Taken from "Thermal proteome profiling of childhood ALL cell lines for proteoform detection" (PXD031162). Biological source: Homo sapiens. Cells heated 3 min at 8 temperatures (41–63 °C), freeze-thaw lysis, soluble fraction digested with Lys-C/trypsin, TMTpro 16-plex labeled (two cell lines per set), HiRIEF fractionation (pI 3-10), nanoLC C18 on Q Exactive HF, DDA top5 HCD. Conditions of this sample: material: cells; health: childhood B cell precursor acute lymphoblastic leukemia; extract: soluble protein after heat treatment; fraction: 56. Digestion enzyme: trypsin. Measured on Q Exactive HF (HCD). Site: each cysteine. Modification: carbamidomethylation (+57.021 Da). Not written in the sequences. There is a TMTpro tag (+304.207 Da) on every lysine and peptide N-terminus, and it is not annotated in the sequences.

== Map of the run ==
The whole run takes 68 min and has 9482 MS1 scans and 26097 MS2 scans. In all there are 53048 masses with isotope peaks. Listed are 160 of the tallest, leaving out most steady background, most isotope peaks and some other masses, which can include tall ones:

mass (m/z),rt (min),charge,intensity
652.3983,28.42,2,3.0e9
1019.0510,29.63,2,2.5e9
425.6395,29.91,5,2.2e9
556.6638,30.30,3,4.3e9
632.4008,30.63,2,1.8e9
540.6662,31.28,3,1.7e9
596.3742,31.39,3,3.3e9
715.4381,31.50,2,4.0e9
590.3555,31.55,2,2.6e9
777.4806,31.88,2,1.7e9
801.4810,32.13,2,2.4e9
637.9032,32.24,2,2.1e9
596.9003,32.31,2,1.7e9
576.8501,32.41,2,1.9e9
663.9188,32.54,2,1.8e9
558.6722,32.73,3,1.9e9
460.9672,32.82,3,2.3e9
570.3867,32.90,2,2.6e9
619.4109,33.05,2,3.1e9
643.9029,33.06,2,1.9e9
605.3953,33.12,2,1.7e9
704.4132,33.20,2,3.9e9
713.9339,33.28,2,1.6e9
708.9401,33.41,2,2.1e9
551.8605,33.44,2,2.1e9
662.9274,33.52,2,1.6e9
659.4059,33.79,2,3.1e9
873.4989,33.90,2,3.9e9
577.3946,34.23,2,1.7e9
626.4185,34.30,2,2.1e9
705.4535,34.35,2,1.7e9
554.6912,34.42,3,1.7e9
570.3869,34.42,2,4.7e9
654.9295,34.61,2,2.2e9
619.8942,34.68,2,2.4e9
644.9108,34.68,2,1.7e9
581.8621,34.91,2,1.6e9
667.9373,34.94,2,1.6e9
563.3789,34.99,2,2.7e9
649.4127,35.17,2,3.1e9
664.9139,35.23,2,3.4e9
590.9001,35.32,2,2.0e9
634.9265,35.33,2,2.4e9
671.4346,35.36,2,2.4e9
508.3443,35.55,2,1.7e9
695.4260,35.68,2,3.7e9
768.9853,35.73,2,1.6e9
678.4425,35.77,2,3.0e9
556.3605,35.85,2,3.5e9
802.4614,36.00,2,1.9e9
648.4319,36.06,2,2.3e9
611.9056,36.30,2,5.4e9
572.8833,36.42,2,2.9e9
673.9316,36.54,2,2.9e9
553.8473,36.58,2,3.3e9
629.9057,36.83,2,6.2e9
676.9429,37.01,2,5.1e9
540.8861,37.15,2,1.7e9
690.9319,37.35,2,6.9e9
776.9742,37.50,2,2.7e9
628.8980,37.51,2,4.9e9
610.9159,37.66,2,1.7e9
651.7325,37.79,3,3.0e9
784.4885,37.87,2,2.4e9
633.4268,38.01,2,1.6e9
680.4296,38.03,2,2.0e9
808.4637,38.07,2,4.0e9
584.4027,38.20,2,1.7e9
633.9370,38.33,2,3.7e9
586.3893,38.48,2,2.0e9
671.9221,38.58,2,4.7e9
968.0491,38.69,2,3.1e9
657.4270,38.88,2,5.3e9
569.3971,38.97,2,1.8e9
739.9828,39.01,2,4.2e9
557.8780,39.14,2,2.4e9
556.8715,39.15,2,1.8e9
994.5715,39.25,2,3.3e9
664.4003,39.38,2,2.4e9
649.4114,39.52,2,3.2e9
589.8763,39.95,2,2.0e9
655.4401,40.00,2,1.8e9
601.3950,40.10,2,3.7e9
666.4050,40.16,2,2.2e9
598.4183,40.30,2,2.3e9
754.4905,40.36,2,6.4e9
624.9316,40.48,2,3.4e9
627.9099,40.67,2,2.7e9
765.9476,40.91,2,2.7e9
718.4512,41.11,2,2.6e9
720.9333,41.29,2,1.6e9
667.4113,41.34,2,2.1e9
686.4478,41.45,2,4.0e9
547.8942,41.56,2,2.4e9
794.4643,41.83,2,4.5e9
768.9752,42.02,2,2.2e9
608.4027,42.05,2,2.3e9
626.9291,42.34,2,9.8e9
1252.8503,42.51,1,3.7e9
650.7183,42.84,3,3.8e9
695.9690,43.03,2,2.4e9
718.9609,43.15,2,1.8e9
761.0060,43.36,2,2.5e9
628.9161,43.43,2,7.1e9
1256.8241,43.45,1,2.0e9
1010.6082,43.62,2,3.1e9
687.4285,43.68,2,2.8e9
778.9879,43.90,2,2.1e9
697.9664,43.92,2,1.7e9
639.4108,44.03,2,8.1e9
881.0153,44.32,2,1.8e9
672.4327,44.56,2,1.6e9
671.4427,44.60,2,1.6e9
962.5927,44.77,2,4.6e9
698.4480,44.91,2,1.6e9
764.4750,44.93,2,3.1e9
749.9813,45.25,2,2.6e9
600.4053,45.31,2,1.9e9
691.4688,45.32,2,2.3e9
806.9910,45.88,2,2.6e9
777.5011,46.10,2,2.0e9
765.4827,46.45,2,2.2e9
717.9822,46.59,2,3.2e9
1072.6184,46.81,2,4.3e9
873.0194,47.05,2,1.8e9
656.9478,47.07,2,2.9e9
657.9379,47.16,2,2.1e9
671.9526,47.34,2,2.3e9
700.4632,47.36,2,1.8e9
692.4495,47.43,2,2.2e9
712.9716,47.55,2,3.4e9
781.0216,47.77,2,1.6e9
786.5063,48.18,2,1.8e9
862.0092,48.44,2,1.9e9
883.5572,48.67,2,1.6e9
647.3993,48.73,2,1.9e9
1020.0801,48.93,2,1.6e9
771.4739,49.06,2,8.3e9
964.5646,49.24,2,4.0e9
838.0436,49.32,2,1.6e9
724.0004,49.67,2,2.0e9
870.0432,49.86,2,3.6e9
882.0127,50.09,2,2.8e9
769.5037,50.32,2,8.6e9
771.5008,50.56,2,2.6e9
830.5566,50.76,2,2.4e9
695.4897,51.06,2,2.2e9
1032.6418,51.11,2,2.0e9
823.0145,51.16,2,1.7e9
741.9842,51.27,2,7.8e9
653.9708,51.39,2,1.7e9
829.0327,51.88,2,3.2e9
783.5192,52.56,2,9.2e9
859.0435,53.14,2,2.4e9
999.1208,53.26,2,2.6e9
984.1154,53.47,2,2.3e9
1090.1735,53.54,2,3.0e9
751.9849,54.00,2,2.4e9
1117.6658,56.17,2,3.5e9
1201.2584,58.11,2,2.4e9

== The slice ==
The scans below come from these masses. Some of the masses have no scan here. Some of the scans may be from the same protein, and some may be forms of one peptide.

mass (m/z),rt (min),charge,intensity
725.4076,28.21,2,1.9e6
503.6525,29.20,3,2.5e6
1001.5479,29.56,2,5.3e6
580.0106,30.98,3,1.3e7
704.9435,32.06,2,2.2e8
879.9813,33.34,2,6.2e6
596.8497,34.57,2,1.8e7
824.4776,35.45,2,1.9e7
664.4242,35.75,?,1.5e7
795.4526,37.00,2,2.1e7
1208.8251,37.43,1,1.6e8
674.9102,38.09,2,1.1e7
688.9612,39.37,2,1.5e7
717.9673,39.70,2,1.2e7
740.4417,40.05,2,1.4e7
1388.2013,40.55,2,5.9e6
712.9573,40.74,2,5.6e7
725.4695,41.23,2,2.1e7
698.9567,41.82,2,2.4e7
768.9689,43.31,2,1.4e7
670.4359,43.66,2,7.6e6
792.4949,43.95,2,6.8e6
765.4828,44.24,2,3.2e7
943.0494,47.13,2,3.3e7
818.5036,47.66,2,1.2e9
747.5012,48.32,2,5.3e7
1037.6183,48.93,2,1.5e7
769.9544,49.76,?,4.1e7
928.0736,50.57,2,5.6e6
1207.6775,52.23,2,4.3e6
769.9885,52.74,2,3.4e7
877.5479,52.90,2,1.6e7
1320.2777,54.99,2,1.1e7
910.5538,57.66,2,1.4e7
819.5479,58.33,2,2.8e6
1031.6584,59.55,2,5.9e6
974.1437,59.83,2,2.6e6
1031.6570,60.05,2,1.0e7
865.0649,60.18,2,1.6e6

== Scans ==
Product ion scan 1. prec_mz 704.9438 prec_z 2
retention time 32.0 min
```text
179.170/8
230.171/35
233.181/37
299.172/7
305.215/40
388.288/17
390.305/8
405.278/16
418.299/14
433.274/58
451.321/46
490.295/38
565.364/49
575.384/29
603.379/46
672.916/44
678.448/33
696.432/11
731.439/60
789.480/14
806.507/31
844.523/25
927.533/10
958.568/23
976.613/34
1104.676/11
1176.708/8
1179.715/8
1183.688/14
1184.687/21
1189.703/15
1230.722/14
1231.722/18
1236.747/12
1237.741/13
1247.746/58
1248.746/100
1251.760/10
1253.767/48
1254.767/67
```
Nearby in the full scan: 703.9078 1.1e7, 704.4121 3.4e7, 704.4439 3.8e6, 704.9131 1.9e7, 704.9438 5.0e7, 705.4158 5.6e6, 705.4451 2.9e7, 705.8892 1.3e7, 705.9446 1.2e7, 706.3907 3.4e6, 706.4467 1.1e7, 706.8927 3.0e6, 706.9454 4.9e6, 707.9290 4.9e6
Fragment annotation: 299.172 -> int. GIQ, 305.215 -> tag ion, 405.278 -> a1, 433.274 -> b1, 451.321 -> y1, 490.295 -> b2, 565.364 -> y2, 575.384 -> a3, 603.379 -> b3, 678.448 -> y3, 696.432 -> prec-NH3++, 731.439 -> b4, 789.480 -> y4-NH3, 806.507 -> y4, 844.523 -> b5, 958.568 -> b6, 976.613 -> y6
Plausible peptides: {"QGIQLNK": 0.99}
Protein: Actin nucleation-promoting factor WAS (WAS, P42768)

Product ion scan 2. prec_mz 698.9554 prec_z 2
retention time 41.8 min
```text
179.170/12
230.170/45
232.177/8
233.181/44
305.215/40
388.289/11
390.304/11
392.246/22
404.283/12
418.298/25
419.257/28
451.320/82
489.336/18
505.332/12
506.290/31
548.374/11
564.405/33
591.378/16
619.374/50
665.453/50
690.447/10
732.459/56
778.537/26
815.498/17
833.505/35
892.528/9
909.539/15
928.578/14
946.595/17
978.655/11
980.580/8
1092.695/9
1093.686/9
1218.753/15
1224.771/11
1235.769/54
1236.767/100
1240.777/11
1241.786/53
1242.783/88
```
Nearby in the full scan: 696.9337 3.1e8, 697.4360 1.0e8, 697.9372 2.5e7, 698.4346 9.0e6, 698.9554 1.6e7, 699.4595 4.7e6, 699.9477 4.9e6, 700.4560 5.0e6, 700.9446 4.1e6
Fragment annotation: 305.215 -> tag ion, 419.257 -> b1, 451.320 -> y1, 506.290 -> b2, 564.405 -> y2, 591.378 -> a3, 619.374 -> b3, 665.453 -> y3, 690.447 -> prec-NH3++, 732.459 -> b4, 778.537 -> y4, 815.498 -> b5-H2O, 833.505 -> b5, 928.578 -> b6-H2O, 946.595 -> b6, 978.655 -> y6
Plausible peptides: {"NSLLTIK": 0.60, "NSLLTLK": 0.40}
The sequence fits with Ile and with Leu.
Protein: Titin (TTN, Q8WZ42) (or a close relative)

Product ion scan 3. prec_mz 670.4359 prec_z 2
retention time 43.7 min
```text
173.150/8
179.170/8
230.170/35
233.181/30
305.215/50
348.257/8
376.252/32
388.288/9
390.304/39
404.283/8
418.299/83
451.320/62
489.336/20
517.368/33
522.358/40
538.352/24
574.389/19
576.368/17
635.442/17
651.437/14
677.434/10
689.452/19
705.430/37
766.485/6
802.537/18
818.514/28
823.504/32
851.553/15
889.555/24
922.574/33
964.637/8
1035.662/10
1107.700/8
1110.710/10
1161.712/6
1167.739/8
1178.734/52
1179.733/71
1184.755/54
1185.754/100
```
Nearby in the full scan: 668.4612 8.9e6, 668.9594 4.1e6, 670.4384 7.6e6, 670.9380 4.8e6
Fragment annotation: 305.215 -> tag ion, 390.304 -> a1, 418.299 -> b1, 451.320 -> y1, 517.368 -> b2, 522.358 -> y2, 574.389 -> b3, 635.442 -> y3, 677.434 -> a4, 705.430 -> b4, 766.485 -> y4, 818.514 -> b5, 823.504 -> y5, 889.555 -> b6, 922.574 -> y6
Plausible peptides: {"IVGMIAK": 0.99}
Protein: AP-3 complex subunit beta-1 (AP3B1, O00203)

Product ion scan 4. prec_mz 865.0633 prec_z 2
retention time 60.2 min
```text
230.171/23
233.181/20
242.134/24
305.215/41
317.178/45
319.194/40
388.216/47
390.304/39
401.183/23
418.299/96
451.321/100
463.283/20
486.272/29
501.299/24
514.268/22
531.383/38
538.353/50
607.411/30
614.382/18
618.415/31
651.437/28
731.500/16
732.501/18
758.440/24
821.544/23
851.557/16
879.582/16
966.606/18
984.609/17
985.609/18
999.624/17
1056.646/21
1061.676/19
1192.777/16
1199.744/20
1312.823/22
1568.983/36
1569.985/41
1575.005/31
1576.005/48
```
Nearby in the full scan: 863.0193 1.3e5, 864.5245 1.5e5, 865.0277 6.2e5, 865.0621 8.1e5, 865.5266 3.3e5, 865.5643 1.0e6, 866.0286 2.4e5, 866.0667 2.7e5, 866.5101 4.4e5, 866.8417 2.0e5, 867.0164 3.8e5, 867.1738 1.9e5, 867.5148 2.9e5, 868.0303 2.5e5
Fragment annotation: 305.215 -> tag ion, 390.304 -> a1, 418.299 -> b1, 451.321 -> y1, 531.383 -> b2, 538.353 -> y2, 618.415 -> b3, 651.437 -> y3, 731.500 -> b4, 851.557 -> y5
Plausible peptides: {"IISLFSLLSK": 0.99}
Protein: Dymeclin (DYM, Q7RTS9)

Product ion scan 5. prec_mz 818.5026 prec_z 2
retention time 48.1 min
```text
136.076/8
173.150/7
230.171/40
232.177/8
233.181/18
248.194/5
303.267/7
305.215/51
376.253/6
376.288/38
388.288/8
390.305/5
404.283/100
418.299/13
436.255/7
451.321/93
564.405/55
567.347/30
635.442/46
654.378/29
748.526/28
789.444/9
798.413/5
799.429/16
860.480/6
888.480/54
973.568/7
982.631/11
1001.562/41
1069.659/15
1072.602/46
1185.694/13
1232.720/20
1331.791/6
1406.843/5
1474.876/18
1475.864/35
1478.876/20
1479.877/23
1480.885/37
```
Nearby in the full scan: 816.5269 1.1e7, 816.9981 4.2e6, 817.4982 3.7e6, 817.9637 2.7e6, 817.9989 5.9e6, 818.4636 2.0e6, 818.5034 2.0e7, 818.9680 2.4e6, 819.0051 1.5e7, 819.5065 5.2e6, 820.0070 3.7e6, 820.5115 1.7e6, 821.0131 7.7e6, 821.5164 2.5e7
Fragment annotation: 136.076 -> Imm-Y, 305.215 -> tag ion, 376.288 -> a1, 404.283 -> b1, 451.321 -> y1, 564.405 -> y2, 567.347 -> b2, 635.442 -> y3, 654.378 -> b3, 748.526 -> y4, 799.429 -> b4-H2O, 860.480 -> a5, 888.480 -> b5, 973.568 -> a6, 982.631 -> y6, 1001.562 -> b6, 1069.659 -> y7, 1072.602 -> b7, 1185.694 -> b8, 1232.720 -> y8
Plausible peptides: {"VYSYALALK": 0.99}
Protein: ADP-sugar pyrophosphatase (NUDT5, Q9UKK9)

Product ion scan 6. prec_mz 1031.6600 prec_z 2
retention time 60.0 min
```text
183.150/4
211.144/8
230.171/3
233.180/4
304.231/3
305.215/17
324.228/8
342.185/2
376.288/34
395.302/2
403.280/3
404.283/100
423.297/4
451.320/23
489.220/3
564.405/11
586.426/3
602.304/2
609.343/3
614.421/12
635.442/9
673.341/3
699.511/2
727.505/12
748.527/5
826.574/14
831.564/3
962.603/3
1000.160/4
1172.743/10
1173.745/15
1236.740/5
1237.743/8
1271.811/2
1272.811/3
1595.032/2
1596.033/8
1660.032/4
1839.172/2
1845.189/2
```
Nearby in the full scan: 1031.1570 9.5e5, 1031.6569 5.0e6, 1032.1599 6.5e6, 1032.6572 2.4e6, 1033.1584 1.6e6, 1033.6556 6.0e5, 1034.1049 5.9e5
Fragment annotation: 183.150 -> int. PI-CO, 211.144 -> int. PI, 305.215 -> tag ion, 324.228 -> int. PII, 376.288 -> a1, 404.283 -> b1, 423.297 -> int. PIIV, 451.320 -> y1, 489.220 -> int. PIM(ox)M, 564.405 -> y2, 586.426 -> a3, 602.304 -> int. PIM(ox)ML, 614.421 -> b3, 635.442 -> y3, 673.341 -> int. PIM(ox)MLA, 699.511 -> a4, 727.505 -> b4, 748.527 -> y4, 826.574 -> b5, 962.603 -> y6-CH4SO, 1172.743 -> y8-CH4SO, 1236.740 -> y8, 1271.811 -> y9-CH4SO, 1595.032 -> y12-CH4SO
Plausible peptides: {"VPIIVPIM(ox)MLAIK": 0.55, "VPIIVPIMM(ox)LAIK": 0.45}
The peaks do not settle the modification site.
Protein: AP-3 complex subunit beta-1 (AP3B1, O00203) (or a close relative)

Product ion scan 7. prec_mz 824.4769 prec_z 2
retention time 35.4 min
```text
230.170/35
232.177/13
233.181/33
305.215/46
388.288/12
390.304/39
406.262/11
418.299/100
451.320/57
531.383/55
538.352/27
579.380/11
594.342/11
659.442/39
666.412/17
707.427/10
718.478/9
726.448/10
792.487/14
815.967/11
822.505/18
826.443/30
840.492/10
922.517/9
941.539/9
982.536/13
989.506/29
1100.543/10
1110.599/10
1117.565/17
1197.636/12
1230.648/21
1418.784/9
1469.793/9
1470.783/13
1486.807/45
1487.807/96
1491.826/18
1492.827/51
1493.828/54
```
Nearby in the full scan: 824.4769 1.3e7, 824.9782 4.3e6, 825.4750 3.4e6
Fragment annotation: 305.215 -> tag ion, 390.304 -> a1, 418.299 -> b1, 451.320 -> y1, 531.383 -> b2, 538.352 -> y2, 659.442 -> b3, 666.412 -> y3, 815.967 -> prec-NH3++, 822.505 -> b4, 826.443 -> y4, 982.536 -> b5, 989.506 -> y5, 1100.543 -> y6-NH3, 1110.599 -> b6, 1117.565 -> y6, 1197.636 -> b7, 1230.648 -> y7
Plausible peptides: {"LIQYCQSK": 0.99}
Protein: Aldo-keto reductase family 1 member B1 (AKR1B1, P15121)

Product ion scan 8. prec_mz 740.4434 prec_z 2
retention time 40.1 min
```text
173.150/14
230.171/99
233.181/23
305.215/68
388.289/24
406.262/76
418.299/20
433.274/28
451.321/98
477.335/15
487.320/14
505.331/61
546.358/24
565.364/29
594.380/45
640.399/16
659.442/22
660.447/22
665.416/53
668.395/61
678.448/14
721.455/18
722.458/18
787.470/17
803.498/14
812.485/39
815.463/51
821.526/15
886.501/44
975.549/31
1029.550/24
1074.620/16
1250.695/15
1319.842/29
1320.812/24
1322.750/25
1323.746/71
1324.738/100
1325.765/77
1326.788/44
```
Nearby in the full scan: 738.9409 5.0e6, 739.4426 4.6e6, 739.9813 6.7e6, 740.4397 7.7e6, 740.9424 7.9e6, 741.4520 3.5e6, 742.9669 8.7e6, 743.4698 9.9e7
Fragment annotation: 305.215 -> tag ion, 406.262 -> b1, 451.321 -> y1, 477.335 -> a2, 487.320 -> b2-H2O, 505.331 -> b2, 594.380 -> y2, 640.399 -> a3, 665.416 -> y3, 668.395 -> b3, 787.470 -> a4, 812.485 -> y4, 815.463 -> b4, 886.501 -> b5, 975.549 -> y5, 1029.550 -> b6, 1074.620 -> y6
Plausible peptides: {"TVYFAE(me)K": 0.90}
Protein: Cysteine-rich protein 2 (CRIP2, P52943)

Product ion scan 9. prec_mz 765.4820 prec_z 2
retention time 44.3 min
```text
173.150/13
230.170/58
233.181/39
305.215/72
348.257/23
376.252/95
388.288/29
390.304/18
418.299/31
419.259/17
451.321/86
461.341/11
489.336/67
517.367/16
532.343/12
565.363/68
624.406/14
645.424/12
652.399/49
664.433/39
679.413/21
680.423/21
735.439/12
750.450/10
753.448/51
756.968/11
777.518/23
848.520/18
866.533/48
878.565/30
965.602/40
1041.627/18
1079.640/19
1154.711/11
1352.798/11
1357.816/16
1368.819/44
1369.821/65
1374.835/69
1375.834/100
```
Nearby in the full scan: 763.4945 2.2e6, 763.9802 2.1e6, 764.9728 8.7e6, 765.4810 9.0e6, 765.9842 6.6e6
Fragment annotation: 305.215 -> tag ion, 348.257 -> a1, 376.252 -> b1, 451.321 -> y1, 461.341 -> a2, 489.336 -> b2, 565.363 -> y2, 624.406 -> a3, 652.399 -> b3, 664.433 -> y3, 735.439 -> b4-H2O, 753.448 -> b4, 756.968 -> prec-NH3++, 777.518 -> y4, 848.520 -> b5-H2O, 866.533 -> b5, 878.565 -> y5, 965.602 -> b6, 1041.627 -> y6, 1079.640 -> b7, 1154.711 -> y7
Plausible peptides: {"ALYTLVNK": 0.99}
Protein: Small ribosomal subunit protein mS27 (MRPS27, Q92552)

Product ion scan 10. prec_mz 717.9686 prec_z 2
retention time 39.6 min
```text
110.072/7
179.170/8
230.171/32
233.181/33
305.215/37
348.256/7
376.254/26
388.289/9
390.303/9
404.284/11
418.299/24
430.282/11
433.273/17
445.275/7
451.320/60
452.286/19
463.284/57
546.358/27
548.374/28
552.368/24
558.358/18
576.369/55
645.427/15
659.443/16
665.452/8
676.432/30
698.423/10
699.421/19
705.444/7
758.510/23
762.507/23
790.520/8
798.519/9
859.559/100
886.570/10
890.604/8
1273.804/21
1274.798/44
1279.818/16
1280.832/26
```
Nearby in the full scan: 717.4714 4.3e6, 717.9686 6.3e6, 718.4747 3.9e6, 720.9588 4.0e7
Fragment annotation: 305.215 -> tag ion, 348.256 -> a1, 376.254 -> b1, 430.282 -> y5++, 445.275 -> b2-H2O, 451.320 -> y1, 463.284 -> b2, 548.374 -> a3, 552.368 -> y2, 558.358 -> b3-H2O, 576.369 -> b3, 665.452 -> y3, 762.507 -> y4, 859.559 -> y5
Plausible peptides: {"ASLPPLTK": 0.90}
Protein: Polyhomeotic-like protein 2 (PHC2, Q8IXK0)

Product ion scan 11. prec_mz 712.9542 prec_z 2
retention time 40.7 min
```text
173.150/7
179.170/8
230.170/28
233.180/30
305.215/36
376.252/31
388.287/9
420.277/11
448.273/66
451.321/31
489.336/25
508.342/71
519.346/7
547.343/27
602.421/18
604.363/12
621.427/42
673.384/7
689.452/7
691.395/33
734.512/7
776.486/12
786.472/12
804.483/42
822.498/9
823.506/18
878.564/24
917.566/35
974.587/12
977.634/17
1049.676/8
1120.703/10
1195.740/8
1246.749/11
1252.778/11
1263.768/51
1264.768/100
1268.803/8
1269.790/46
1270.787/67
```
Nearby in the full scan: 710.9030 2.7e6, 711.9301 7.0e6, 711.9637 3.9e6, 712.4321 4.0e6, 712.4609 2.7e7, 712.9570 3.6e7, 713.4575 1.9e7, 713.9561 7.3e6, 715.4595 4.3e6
Fragment annotation: 305.215 -> tag ion, 451.321 -> y1, 489.336 -> b2, 508.342 -> y2, 604.363 -> b3, 621.427 -> y3, 673.384 -> b4-H2O, 691.395 -> b4, 734.512 -> y4, 776.486 -> a5, 786.472 -> b5-H2O, 804.483 -> b5, 917.566 -> b6, 974.587 -> b7
Plausible peptides: {"LADSLIGK": 0.90}
Protein: Spindlin-4 (SPIN4, Q56A73)

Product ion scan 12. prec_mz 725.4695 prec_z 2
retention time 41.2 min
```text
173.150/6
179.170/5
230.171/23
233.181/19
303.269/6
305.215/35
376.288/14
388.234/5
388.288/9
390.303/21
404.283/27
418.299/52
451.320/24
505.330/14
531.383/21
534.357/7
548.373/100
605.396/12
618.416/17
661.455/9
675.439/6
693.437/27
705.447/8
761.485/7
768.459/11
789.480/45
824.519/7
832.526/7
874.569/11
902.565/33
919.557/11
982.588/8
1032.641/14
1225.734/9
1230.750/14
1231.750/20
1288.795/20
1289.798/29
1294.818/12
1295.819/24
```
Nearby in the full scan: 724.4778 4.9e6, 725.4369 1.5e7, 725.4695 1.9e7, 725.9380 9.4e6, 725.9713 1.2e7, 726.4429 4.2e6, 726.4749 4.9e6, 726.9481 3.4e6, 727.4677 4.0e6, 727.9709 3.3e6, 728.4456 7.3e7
Fragment annotation: 305.215 -> tag ion, 390.303 -> a1, 418.299 -> b1, 451.320 -> y1, 531.383 -> b2, 548.373 -> y2, 618.416 -> b3, 661.455 -> y3, 675.439 -> b4, 761.485 -> a5, 789.480 -> b5, 832.526 -> y5, 874.569 -> a6, 902.565 -> b6, 919.557 -> y6, 982.588 -> b7-NH3, 1032.641 -> y7
Plausible peptides: {"ILSGNLPK": 0.99}
Protein: Vacuolar protein sorting-associated protein 53 homolog (VPS53, Q5VIR6)

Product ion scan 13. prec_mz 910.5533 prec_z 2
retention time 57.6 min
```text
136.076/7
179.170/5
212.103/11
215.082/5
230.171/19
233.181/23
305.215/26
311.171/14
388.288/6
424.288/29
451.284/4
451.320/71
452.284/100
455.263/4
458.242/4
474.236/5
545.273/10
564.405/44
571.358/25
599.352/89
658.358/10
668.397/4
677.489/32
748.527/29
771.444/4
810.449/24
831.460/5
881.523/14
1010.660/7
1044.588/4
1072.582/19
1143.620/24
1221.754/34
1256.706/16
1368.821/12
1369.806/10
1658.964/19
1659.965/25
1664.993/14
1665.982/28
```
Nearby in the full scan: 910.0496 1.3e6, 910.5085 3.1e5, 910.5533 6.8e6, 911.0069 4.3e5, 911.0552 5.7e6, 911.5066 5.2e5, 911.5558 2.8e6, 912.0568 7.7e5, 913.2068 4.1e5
Fragment annotation: 136.076 -> Imm-Y, 212.103 -> int. PN, 305.215 -> tag ion, 311.171 -> int. PNV, 424.288 -> a1, 451.320 -> y1, 452.284 -> b1, 458.242 -> int. FPNV, 474.236 -> int. PNVY, 545.273 -> int. PNVYA, 564.405 -> y2, 571.358 -> a2, 599.352 -> b2, 658.358 -> int. PNVYAL, 677.489 -> y3, 748.527 -> y4, 810.449 -> b4, 1010.660 -> y6, 1044.588 -> a6, 1072.582 -> b6, 1143.620 -> b7, 1221.754 -> y8, 1256.706 -> b8, 1368.821 -> y9
Plausible peptides: {"FFPNVYALLK": 0.99}
Protein: 52 kDa repressor of the inhibitor of the protein kinase (THAP12, O43422)

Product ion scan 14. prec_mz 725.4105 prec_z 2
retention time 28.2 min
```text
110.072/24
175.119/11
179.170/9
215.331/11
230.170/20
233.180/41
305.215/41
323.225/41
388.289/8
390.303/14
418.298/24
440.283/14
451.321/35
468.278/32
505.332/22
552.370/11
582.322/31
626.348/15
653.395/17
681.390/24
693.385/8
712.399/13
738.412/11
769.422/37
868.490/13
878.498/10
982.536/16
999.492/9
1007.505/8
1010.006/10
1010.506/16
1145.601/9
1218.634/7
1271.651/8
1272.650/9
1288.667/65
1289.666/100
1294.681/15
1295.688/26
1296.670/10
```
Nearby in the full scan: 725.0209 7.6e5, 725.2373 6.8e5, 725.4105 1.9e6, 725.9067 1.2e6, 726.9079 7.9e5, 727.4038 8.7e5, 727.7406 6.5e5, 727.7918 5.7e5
Fragment annotation: 305.215 -> tag ion, 440.283 -> a1, 451.321 -> y1, 468.278 -> b1, 552.370 -> y2, 582.322 -> b2, 653.395 -> a3, 681.390 -> b3, 712.399 -> y3, 738.412 -> b4, 769.422 -> y4, 868.490 -> y5, 982.536 -> y6, 999.492 -> b6
Plausible peptides: {"YNVGCTK": 0.90}
Protein: Polyhomeotic-like protein 2 (PHC2, Q8IXK0)

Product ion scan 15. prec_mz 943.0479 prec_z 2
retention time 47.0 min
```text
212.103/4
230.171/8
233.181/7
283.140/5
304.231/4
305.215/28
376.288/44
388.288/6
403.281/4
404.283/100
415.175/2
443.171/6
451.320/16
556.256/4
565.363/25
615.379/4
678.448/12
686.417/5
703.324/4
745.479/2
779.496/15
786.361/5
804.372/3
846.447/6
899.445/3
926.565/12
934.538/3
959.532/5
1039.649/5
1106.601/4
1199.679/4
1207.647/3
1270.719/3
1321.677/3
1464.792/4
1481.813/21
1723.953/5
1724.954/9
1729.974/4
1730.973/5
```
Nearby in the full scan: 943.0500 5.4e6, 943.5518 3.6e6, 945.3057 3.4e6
Fragment annotation: 212.103 -> int. PN, 283.140 -> int. PNA, 305.215 -> tag ion, 376.288 -> a1, 404.283 -> b1, 443.171 -> int. PNAC, 451.320 -> y1, 556.256 -> int. PNACL, 565.363 -> y2, 615.379 -> b3, 678.448 -> y3, 686.417 -> b4, 703.324 -> int. PNACLF, 779.496 -> y4, 846.447 -> b5, 926.565 -> y5, 934.538 -> prec-NH3++, 959.532 -> b6, 1039.649 -> y6, 1106.601 -> b7, 1199.679 -> y7, 1207.647 -> b8, 1270.719 -> y8, 1464.792 -> y10-NH3, 1481.813 -> y10
Plausible peptides: {"VPNACLFTINK": 0.99}
Protein: DNA-directed RNA polymerase II subunit RPB11-b2 (POLR2J3, Q9H1A7) (or a close relative)

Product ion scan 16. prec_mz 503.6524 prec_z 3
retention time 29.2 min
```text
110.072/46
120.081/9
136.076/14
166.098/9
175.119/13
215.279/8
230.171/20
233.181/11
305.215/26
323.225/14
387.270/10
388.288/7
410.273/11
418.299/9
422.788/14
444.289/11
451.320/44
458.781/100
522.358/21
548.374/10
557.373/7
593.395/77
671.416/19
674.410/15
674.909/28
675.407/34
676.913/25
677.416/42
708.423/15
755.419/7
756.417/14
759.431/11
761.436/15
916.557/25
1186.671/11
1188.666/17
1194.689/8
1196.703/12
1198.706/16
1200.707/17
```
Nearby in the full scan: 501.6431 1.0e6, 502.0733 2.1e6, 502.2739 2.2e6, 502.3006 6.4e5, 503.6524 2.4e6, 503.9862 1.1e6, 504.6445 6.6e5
Fragment annotation: 305.215 -> tag ion, 451.320 -> y1, 458.781 -> b5++, 522.358 -> y2, 557.373 -> b2-NH3, 593.395 -> y3, 671.416 -> b3-NH3, 708.423 -> y4, 916.557 -> b5
Plausible peptides: {"RLNIN(deam)AAK": 0.99}
Protein: Adenosine deaminase (ADA, P00813)

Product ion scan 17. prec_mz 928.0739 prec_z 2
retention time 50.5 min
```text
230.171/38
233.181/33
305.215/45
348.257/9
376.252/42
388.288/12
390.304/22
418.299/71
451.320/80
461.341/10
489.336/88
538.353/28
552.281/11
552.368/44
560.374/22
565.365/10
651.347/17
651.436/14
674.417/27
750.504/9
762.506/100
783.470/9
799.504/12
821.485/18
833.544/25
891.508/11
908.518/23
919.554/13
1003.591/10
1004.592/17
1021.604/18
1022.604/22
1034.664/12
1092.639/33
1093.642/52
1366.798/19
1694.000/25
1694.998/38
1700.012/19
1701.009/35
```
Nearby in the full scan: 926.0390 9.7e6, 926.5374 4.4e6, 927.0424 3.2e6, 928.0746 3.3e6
Fragment annotation: 305.215 -> tag ion, 390.304 -> a1, 418.299 -> b1, 451.320 -> y1, 461.341 -> a2, 489.336 -> b2, 552.368 -> y2, 560.374 -> b3, 674.417 -> b4, 762.506 -> y4, 821.485 -> b5, 833.544 -> y5, 908.518 -> b6, 1003.591 -> b7-H2O, 1004.592 -> b7-H2O isotope, 1021.604 -> b7, 1022.604 -> b7 isotope, 1092.639 -> b8, 1093.642 -> b8 isotope
Plausible peptides: {"LAANFSLAPITK via the M+1 peak": 0.99}
Protein: Meiosis regulator and mRNA stability factor 1 (MARF1, Q9Y4F3)

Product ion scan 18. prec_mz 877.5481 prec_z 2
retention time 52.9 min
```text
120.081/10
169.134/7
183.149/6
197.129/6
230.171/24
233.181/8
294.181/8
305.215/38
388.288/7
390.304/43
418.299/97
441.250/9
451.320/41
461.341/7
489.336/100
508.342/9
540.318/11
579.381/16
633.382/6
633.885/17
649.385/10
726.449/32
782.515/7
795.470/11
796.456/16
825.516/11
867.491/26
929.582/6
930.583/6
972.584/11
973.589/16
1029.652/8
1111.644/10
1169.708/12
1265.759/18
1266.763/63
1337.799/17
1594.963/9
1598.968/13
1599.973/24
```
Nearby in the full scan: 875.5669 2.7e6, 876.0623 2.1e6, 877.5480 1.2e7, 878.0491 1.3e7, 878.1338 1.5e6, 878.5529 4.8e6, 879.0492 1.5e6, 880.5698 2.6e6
Fragment annotation: no ion series assigned
Plausible peptides: unknown

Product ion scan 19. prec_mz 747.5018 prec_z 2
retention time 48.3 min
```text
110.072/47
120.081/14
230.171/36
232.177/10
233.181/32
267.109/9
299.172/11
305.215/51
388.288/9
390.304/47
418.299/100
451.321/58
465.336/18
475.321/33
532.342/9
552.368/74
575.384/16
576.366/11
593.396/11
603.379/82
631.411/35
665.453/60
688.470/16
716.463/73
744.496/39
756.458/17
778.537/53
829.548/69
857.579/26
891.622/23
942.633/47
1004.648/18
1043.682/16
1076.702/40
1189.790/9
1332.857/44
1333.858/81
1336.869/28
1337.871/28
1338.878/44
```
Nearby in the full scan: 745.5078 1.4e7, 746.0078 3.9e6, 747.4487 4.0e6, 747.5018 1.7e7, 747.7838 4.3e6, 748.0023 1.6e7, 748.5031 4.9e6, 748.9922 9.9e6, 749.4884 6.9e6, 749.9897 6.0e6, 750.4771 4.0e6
Fragment annotation: 299.172 -> int. GQI, 305.215 -> tag ion, 390.304 -> a1, 418.299 -> b1, 451.321 -> y1, 475.321 -> b2, 552.368 -> y2, 575.384 -> a3, 603.379 -> b3, 665.453 -> y3, 688.470 -> a4, 716.463 -> b4, 778.537 -> y4, 829.548 -> b5, 891.622 -> y5, 942.633 -> b6, 1043.682 -> b7, 1076.702 -> y7
Plausible peptides: {"IGQILLTK": 0.99}
Protein: Nuclear receptor coactivator 6 (NCOA6, Q14686)

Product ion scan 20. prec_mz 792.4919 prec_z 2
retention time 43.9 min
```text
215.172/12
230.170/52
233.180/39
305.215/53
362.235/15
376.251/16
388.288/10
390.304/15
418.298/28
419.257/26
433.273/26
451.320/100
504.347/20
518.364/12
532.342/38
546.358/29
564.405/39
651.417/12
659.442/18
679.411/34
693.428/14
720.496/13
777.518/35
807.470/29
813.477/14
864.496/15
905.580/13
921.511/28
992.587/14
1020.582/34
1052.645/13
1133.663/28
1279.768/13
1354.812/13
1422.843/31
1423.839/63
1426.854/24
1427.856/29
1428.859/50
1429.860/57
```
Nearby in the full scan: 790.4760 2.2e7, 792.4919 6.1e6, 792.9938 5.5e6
Fragment annotation: 305.215 -> tag ion, 362.235 -> b1, 419.257 -> b2, 451.320 -> y1, 504.347 -> a3, 532.342 -> b3, 564.405 -> y2, 651.417 -> a4, 679.411 -> b4, 720.496 -> y4, 777.518 -> y5, 807.470 -> b5, 864.496 -> b6, 905.580 -> y6, 921.511 -> b7, 992.587 -> a8, 1020.582 -> b8, 1052.645 -> y7, 1133.663 -> b9
Plausible peptides: {"GGLFQGGVLK": 0.99}
Protein: WAS/WASL-interacting protein family member 2 (WIPF2, Q8TF74)

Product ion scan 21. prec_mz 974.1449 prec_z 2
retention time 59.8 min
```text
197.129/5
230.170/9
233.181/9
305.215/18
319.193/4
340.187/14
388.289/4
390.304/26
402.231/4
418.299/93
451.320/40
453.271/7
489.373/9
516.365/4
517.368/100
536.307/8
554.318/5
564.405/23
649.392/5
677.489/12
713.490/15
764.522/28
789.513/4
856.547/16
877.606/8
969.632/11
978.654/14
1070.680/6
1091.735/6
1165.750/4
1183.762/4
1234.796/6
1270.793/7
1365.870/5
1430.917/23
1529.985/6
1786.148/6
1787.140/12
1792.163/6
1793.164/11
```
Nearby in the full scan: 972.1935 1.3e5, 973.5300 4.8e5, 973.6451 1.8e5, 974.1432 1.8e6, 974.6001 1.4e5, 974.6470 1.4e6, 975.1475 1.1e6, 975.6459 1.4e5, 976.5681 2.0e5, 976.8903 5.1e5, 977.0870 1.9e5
Fragment annotation: 197.129 -> int. VP, 305.215 -> tag ion, 340.187 -> int. PVE(me), 390.304 -> a1, 418.299 -> b1, 451.320 -> y1, 453.271 -> int. PVE(me)I, 489.373 -> a2, 517.368 -> b2, 554.318 -> int. PVE(me)IT, 564.405 -> y2, 677.489 -> y3, 713.490 -> b4, 764.522 -> y4, 856.547 -> b5, 877.606 -> y5, 969.632 -> b6, 978.654 -> y6, 1070.680 -> b7, 1091.735 -> y7, 1165.750 -> b8-H2O, 1183.762 -> b8, 1234.796 -> y8, 1270.793 -> b9, 1365.870 -> b10-H2O, 1430.917 -> y10, 1529.985 -> y11
Plausible peptides: {"IVPVE(me)ITISLLK": 0.90}
Protein: UMP-CMP kinase (CMPK1, P30085)

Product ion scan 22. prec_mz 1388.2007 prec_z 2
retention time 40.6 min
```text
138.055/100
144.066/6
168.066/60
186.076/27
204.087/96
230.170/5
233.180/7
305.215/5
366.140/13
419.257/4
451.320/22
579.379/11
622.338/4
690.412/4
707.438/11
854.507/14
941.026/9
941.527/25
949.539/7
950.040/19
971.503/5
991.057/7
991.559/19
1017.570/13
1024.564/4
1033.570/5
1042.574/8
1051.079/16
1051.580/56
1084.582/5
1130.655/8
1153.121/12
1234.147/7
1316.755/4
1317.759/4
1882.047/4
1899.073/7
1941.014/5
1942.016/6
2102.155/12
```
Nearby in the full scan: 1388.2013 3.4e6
Fragment annotation: 138.055 -> HexNAc fragment, 144.066 -> HexNAc fragment, 168.066 -> HexNAc-2H2O, 186.076 -> HexNAc-H2O, 204.087 -> HexNAc, 305.215 -> tag ion, 366.140 -> HexHexNAc, 419.257 -> b1, 451.320 -> y1, 579.379 -> y2, 690.412 -> y3-NH3, 707.438 -> y3, 854.507 -> y4, 949.539 -> Y0++, 1017.570 -> y5, 1051.079 -> Y1++, 1130.655 -> y6, 1316.755 -> y8, 1317.759 -> y8 isotope
Plausible peptides: {"NYSVLYFQQK with an N-glycan of about 876 Da, composition not settled, taking the precursor as the M+1 isotope peak": 0.90}
Protein: Lysosomal Pro-X carboxypeptidase (PRCP, P42785)

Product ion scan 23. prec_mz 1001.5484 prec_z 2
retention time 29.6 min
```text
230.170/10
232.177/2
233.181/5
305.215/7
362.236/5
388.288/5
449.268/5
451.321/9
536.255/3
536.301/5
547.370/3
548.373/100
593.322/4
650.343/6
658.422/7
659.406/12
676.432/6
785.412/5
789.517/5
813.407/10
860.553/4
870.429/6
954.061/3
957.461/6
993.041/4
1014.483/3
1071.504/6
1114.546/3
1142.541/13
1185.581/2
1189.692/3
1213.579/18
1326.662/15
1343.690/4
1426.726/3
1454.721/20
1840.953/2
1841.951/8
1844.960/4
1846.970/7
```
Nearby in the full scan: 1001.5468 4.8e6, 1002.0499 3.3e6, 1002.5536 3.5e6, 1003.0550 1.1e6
Fragment annotation: 305.215 -> tag ion, 362.236 -> b1, 449.268 -> b2, 451.321 -> y1, 536.301 -> b3, 548.373 -> y2, 593.322 -> b4, 650.343 -> b5, 658.422 -> y3-H2O, 659.406 -> y3-NH3, 676.432 -> y3, 785.412 -> a6, 789.517 -> y4, 813.407 -> b6, 860.553 -> y5, 870.429 -> b7, 957.461 -> b8, 993.041 -> prec-NH3++, 1014.483 -> b9, 1071.504 -> b10, 1114.546 -> a11, 1142.541 -> b11, 1185.581 -> a12, 1189.692 -> y10, 1213.579 -> b12, 1326.662 -> b13, 1426.726 -> a14, 1454.721 -> b14
Plausible peptides: {"GSSGGYGSGGAALQPK": 0.99}
Protein: WAS/WASL-interacting protein family member 2 (WIPF2, Q8TF74)

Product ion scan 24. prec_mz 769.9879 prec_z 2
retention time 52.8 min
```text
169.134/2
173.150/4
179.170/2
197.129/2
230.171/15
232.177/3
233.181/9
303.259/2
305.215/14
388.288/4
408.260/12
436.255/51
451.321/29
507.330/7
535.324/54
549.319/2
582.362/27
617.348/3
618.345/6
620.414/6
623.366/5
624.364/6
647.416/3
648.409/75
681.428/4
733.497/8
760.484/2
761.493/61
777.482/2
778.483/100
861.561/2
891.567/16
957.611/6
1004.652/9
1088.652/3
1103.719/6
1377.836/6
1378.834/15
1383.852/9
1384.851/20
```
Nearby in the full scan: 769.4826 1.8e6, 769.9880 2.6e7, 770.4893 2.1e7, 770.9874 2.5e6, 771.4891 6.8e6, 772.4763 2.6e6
Fragment annotation: 169.134 -> int. PV-CO, 197.129 -> int. PV, 305.215 -> tag ion, 408.260 -> a1, 436.255 -> b1, 451.321 -> y1, 507.330 -> a2, 535.324 -> b2, 582.362 -> y2, 620.414 -> a3, 648.409 -> b3, 681.428 -> y3, 733.497 -> a4, 761.493 -> b4, 778.483 -> y4, 891.567 -> y5, 957.611 -> b6, 1004.652 -> y6, 1088.652 -> b7, 1103.719 -> y7
Plausible peptides: {"MVLLPVMK": 0.99}
Protein: Spermatid perinuclear RNA-binding protein (STRBP, Q96SI9)

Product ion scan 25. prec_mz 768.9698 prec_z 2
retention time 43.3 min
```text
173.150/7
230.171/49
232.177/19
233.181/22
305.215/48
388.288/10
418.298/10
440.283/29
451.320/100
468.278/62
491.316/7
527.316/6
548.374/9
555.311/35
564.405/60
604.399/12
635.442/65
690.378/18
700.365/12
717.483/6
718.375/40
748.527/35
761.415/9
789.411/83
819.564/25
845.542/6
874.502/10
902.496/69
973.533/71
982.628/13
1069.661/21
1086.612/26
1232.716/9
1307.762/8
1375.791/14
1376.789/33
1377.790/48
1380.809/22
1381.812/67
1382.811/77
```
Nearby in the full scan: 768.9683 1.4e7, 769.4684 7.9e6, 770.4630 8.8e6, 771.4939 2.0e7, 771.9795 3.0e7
Compared with scan 5, the neutral mass is about 99.07 Da lighter. Recurring here: that scan's y1, y2, y3, y4, y6 and y7. Moved by the same mass: scan 5's b2 to 468.278 (b1 here), b3 to 555.311 (b2 here), b5 to 789.411 (b4 here), b6 to 902.496 (b5 here), b7 to 973.533 (b6 here).
Fragment annotation: 305.215 -> tag ion, 440.283 -> a1, 451.320 -> y1, 468.278 -> b1, 527.316 -> a2, 555.311 -> b2, 564.405 -> y2, 635.442 -> y3, 690.378 -> a3, 700.365 -> b3-H2O, 718.375 -> b3, 748.527 -> y4, 761.415 -> a4, 789.411 -> b4, 819.564 -> y5, 874.502 -> a5, 902.496 -> b5, 973.533 -> b6, 982.628 -> y6, 1069.661 -> y7, 1086.612 -> b7
Plausible peptides: {"YSYALALK": 0.99}
Protein: ADP-sugar pyrophosphatase (NUDT5, Q9UKK9)

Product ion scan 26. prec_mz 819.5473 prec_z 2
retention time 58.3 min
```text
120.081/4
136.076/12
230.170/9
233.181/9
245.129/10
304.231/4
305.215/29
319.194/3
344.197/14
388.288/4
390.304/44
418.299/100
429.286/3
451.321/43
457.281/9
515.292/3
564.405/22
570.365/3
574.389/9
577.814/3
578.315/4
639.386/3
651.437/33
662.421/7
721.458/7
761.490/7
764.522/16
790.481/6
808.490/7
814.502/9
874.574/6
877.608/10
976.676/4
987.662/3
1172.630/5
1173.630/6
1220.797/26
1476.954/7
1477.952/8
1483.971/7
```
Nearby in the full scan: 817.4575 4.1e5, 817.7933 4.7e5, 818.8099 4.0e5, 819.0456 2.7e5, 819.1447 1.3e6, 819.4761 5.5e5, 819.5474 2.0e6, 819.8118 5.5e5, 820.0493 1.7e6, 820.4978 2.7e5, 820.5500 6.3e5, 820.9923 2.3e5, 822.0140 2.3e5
Fragment annotation: 120.081 -> Imm-F, 245.129 -> int. PF, 305.215 -> tag ion, 344.197 -> int. PFV, 390.304 -> a1, 418.299 -> b1, 451.321 -> y1, 457.281 -> int. PFVI, 564.405 -> y2, 570.365 -> int. PFVIL, 651.437 -> y3, 662.421 -> b3, 761.490 -> b4, 764.522 -> y4, 874.574 -> b5, 877.608 -> y5, 976.676 -> y6, 987.662 -> b6, 1220.797 -> y8
Plausible peptides: {"IPFVILSLK": 0.99}
Protein: Meiosis regulator and mRNA stability factor 1 (MARF1, Q9Y4F3)

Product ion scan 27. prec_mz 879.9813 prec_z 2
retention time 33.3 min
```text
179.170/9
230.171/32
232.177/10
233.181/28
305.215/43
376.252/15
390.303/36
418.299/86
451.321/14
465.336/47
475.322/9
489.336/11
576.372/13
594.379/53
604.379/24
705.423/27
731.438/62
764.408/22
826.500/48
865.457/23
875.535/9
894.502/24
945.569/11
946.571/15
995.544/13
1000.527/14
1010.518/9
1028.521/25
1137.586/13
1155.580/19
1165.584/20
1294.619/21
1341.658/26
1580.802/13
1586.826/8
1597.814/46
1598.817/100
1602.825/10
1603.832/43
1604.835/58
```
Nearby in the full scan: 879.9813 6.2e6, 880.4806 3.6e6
Fragment annotation: 305.215 -> tag ion, 390.303 -> a1, 418.299 -> b1, 451.321 -> y1, 576.372 -> y2-H2O, 594.379 -> y2, 604.379 -> b2, 731.438 -> y3, 764.408 -> b3, 865.457 -> b4, 894.502 -> y4, 995.544 -> y5, 1000.527 -> a5, 1010.518 -> b5-H2O, 1028.521 -> b5, 1137.586 -> a6, 1155.580 -> y6, 1165.584 -> b6, 1341.658 -> y7
Plausible peptides: {"LWCTYHE(me)K": 0.90}
Protein: Aldo-keto reductase family 1 member B1 (AKR1B1, P15121)

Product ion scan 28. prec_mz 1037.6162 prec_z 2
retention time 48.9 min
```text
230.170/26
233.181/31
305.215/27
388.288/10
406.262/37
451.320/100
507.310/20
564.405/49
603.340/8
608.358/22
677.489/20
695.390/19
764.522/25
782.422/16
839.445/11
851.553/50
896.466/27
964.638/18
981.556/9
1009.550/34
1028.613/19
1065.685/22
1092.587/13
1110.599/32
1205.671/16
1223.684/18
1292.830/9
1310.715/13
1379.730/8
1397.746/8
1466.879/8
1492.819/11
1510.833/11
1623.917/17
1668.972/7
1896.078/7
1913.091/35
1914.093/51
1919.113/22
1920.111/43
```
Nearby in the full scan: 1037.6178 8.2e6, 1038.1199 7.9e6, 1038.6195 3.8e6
Fragment annotation: 305.215 -> tag ion, 406.262 -> b1, 451.320 -> y1, 507.310 -> b2, 564.405 -> y2, 608.358 -> b3, 677.489 -> y3, 695.390 -> b4, 764.522 -> y4, 782.422 -> b5, 839.445 -> b6, 851.553 -> y5, 896.466 -> b7, 964.638 -> y6, 981.556 -> a8, 1009.550 -> b8, 1028.613 -> prec-H2O++, 1065.685 -> y7, 1092.587 -> b9-H2O, 1110.599 -> b9, 1205.671 -> b10-H2O, 1223.684 -> b10, 1310.715 -> b11, 1379.730 -> b12-H2O, 1397.746 -> b12, 1466.879 -> y12, 1492.819 -> b13-H2O, 1510.833 -> b13, 1623.917 -> b14, 1668.972 -> y14
Plausible peptides: {"TTTSSGGLTISSLLK": 0.99}
Protein: Vacuolar protein sorting-associated protein 53 homolog (VPS53, Q5VIR6)

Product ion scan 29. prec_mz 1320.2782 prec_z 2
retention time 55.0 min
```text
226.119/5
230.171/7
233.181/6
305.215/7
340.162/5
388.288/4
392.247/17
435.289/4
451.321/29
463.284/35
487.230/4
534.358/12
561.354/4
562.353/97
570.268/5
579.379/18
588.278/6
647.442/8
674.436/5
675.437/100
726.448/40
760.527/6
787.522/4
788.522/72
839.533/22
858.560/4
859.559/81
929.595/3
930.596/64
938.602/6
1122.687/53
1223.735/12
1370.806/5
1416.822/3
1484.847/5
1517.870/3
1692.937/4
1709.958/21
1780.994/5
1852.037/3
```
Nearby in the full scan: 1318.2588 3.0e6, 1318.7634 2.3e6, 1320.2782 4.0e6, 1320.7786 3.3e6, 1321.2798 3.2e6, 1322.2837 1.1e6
Fragment annotation: 226.119 -> int. PQ, 305.215 -> tag ion, 340.162 -> int. PQN, 392.247 -> b1, 435.289 -> a2, 451.321 -> y1, 463.284 -> b2, 487.230 -> int. PQNF, 534.358 -> a3, 562.353 -> b3, 579.379 -> y2, 588.278 -> int. PQNFT, 647.442 -> a4, 675.437 -> b4, 726.448 -> y3, 760.527 -> a5, 788.522 -> b5, 839.533 -> y4, 859.559 -> b6, 930.596 -> b7, 938.602 -> y5, 1122.687 -> y7, 1223.735 -> y8, 1370.806 -> y9, 1416.822 -> b11, 1484.847 -> y10, 1517.870 -> b12, 1692.937 -> y12-NH3, 1709.958 -> y12, 1780.994 -> y13, 1852.037 -> y14
Plausible peptides: {"SAVIIAAPQNFTPSVIFQK": 0.99}
Protein: AP-3 complex subunit beta-1 (AP3B1, O00203)

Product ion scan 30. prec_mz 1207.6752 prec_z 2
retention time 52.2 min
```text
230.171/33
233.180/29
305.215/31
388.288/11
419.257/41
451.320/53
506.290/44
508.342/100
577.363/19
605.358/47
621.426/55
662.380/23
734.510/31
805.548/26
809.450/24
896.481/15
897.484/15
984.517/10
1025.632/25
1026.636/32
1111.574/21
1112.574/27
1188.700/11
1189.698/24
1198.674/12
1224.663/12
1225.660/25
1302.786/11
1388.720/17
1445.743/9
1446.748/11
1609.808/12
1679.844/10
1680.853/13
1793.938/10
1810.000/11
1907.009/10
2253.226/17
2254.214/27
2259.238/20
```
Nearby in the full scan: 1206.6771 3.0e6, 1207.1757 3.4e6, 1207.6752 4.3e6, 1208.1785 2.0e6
Fragment annotation: 305.215 -> tag ion, 419.257 -> b1, 451.320 -> y1, 506.290 -> b2, 508.342 -> y2, 577.363 -> a3, 605.358 -> b3, 621.426 -> y3, 662.380 -> b4, 734.510 -> y4, 805.548 -> y5, 809.450 -> b5, 896.481 -> b6, 897.484 -> b6 isotope, 1025.632 -> y7, 1026.636 -> y7 isotope, 1111.574 -> b8, 1112.574 -> b8 isotope, 1188.700 -> y8, 1189.698 -> y8 isotope, 1224.663 -> b9, 1225.660 -> b9 isotope
Plausible peptides: {"NSVGFSSQLYGYALLGK via the M+2 peak": 0.60, "NSVGFSSQ(deam)LYGYALLGK via the M+1 peak": 0.35}
The extra dalton could be deamidation or an isotope peak.
Protein: Small ribosomal subunit protein mS27 (MRPS27, Q92552)

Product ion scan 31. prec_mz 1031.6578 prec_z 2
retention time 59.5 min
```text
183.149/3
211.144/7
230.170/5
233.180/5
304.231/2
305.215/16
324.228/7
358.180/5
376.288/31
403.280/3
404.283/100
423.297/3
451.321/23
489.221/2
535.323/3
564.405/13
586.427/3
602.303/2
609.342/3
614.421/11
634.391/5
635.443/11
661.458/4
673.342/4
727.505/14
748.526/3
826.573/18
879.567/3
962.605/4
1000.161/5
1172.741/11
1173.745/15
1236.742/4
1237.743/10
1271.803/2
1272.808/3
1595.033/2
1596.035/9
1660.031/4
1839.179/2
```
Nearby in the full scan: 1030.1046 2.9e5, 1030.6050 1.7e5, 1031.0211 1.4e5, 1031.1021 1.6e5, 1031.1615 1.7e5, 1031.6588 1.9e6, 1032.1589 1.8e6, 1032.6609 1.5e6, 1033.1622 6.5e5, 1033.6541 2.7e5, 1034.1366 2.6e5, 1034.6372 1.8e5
Fragment annotation: 183.149 -> int. PI-CO, 211.144 -> int. PI, 305.215 -> tag ion, 324.228 -> int. PII, 358.180 -> int. PIM(ox), 376.288 -> a1, 404.283 -> b1, 423.297 -> int. PIIV, 451.321 -> y1, 489.221 -> int. PIM(ox)M, 564.405 -> y2, 586.427 -> a3, 602.303 -> int. PIM(ox)ML, 614.421 -> b3, 635.443 -> y3, 673.342 -> int. PIM(ox)MLA, 727.505 -> b4, 748.526 -> y4, 826.573 -> b5, 879.567 -> y5, 962.605 -> y6-CH4SO, 1172.741 -> y8-CH4SO, 1173.745 -> y8-CH4SO isotope, 1236.742 -> y8, 1271.803 -> y9-CH4SO, 1595.033 -> y12-CH4SO
Plausible peptides: {"VPIIVPIM(ox)MLAIK": 0.95}
Protein: AP-3 complex subunit beta-1 (AP3B1, O00203) (or a close relative)

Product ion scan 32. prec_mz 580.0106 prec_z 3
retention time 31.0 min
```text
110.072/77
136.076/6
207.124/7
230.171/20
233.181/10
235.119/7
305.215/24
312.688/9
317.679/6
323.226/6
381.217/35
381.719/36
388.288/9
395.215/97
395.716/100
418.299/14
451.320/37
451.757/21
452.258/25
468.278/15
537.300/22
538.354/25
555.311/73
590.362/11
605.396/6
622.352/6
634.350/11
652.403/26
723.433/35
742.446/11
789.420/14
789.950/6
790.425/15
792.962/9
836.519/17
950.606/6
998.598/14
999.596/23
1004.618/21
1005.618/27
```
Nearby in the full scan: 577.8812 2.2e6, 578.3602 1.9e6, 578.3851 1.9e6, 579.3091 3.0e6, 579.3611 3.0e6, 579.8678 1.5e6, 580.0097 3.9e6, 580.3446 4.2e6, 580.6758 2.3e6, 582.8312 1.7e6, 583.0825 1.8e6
Fragment annotation: 110.072 -> Imm-H, 136.076 -> Imm-Y, 207.124 -> int. PH-CO, 235.119 -> int. PH, 305.215 -> tag ion, 395.215 -> b4++, 451.320 -> y1, 451.757 -> b5++, 468.278 -> b1, 537.300 -> b2-H2O, 538.354 -> y2, 555.311 -> b2, 634.350 -> b3-H2O, 723.433 -> y4, 789.420 -> b4, 836.519 -> y5
Plausible peptides: {"YSPHLLANSK": 0.99}
Protein: Adenosine deaminase (ADA, P00813)

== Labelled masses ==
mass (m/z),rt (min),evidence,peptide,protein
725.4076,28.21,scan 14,YNVGCTK,PHC2
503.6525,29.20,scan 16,RLNIN(deam)AAK,ADA
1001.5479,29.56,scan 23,GSSGGYGSGGAALQPK,WIPF2
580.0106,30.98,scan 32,YSPHLLANSK,ADA
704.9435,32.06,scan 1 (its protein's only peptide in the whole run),QGIQLNK,WAS (rests on one peptide)
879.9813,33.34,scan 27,LWCTYHE(me)K,AKR1B1
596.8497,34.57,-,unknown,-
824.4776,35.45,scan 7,LIQYCQSK,AKR1B1
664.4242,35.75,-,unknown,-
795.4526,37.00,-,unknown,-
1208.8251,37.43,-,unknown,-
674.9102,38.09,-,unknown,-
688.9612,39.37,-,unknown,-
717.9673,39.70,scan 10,ASLPPLTK,PHC2
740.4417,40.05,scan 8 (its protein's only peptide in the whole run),TVYFAE(me)K,CRIP2 (rests on one peptide)
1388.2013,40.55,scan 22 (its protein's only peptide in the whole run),"NYSVLYFQQK with an N-glycan of about 876 Da, composition not settled, taking the precursor as the M+1 isotope peak",PRCP (rests on one peptide)
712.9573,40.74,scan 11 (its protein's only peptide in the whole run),LADSLIGK,SPIN4 (rests on one peptide)
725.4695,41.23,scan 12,ILSGNLPK,VPS53
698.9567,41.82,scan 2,NSLLTIK (I or L uncertain),TTN (or a close relative)
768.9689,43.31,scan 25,YSYALALK,NUDT5
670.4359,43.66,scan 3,IVGMIAK,AP3B1
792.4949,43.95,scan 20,GGLFQGGVLK,WIPF2
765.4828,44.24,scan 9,ALYTLVNK,MRPS27
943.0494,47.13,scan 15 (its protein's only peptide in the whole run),VPNACLFTINK,POLR2J3 (or a close relative) (rests on one peptide)
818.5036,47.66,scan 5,VYSYALALK,NUDT5
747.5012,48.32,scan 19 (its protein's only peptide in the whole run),IGQILLTK,NCOA6 (rests on one peptide)
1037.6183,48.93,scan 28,TTTSSGGLTISSLLK,VPS53
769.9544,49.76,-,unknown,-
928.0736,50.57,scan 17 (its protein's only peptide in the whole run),LAANFSLAPITK via the M+1 peak,MARF1 (rests on one peptide)
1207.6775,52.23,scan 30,NSVGFSSQLYGYALLGK via the M+2 peak (uncertain),MRPS27
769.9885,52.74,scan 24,MVLLPVMK,STRBP
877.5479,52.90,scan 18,unknown,-
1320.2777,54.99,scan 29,SAVIIAAPQNFTPSVIFQK,AP3B1
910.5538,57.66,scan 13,FFPNVYALLK,THAP12
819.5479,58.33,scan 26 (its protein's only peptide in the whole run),IPFVILSLK,MARF1 (rests on one peptide)
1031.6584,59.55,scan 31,VPIIVPIM(ox)MLAIK,AP3B1 (or a close relative)
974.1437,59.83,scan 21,IVPVE(me)ITISLLK,CMPK1
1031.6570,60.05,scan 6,VPIIVPIM(ox)MLAIK (site uncertain),AP3B1 (or a close relative)
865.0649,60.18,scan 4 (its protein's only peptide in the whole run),IISLFSLLSK,DYM (rests on one peptide)

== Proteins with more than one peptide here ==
- Scans 3, 6, 29 and 31: 3 peptides of AP-3 complex subunit beta-1 (AP3B1, O00203). These scans cover residues 66-72, 144-156 and 1007-1025 of its 1094 residues. 1 of the peptides could also come from a close relative.
- Scans 5 and 25: 2 peptides of ADP-sugar pyrophosphatase (NUDT5, Q9UKK9). These scans cover residues 197-205 of its 219 residues.
- Scans 7 and 27: 2 peptides of Aldo-keto reductase family 1 member B1 (AKR1B1, P15121). These scans cover residues 79-86 and 196-203 of its 316 residues.
- Scans 9 and 30: 2 peptides of Small ribosomal subunit protein mS27 (MRPS27, Q92552). These scans cover residues 125-132 and 217-233 of its 414 residues.
- Scans 10 and 14: 2 peptides of Polyhomeotic-like protein 2 (PHC2, Q8IXK0). These scans cover residues 669-675 and 703-710 of its 858 residues.
- Scans 12 and 28: 2 peptides of Vacuolar protein sorting-associated protein 53 homolog (VPS53, Q5VIR6). These scans cover residues 512-534 of its 832 residues.
- Scans 16 and 32: 2 peptides of Adenosine deaminase (ADA, P00813). These scans cover residues 102-111 and 324-331 of its 363 residues.
- Scans 17 and 26: 2 peptides of Meiosis regulator and mRNA stability factor 1 (MARF1, Q9Y4F3). These scans cover residues 997-1005 and 1730-1741 of its 1742 residues.
- Scans 20 and 23: 2 peptides of WAS/WASL-interacting protein family member 2 (WIPF2, Q8TF74). These scans cover residues 69-94 of its 440 residues.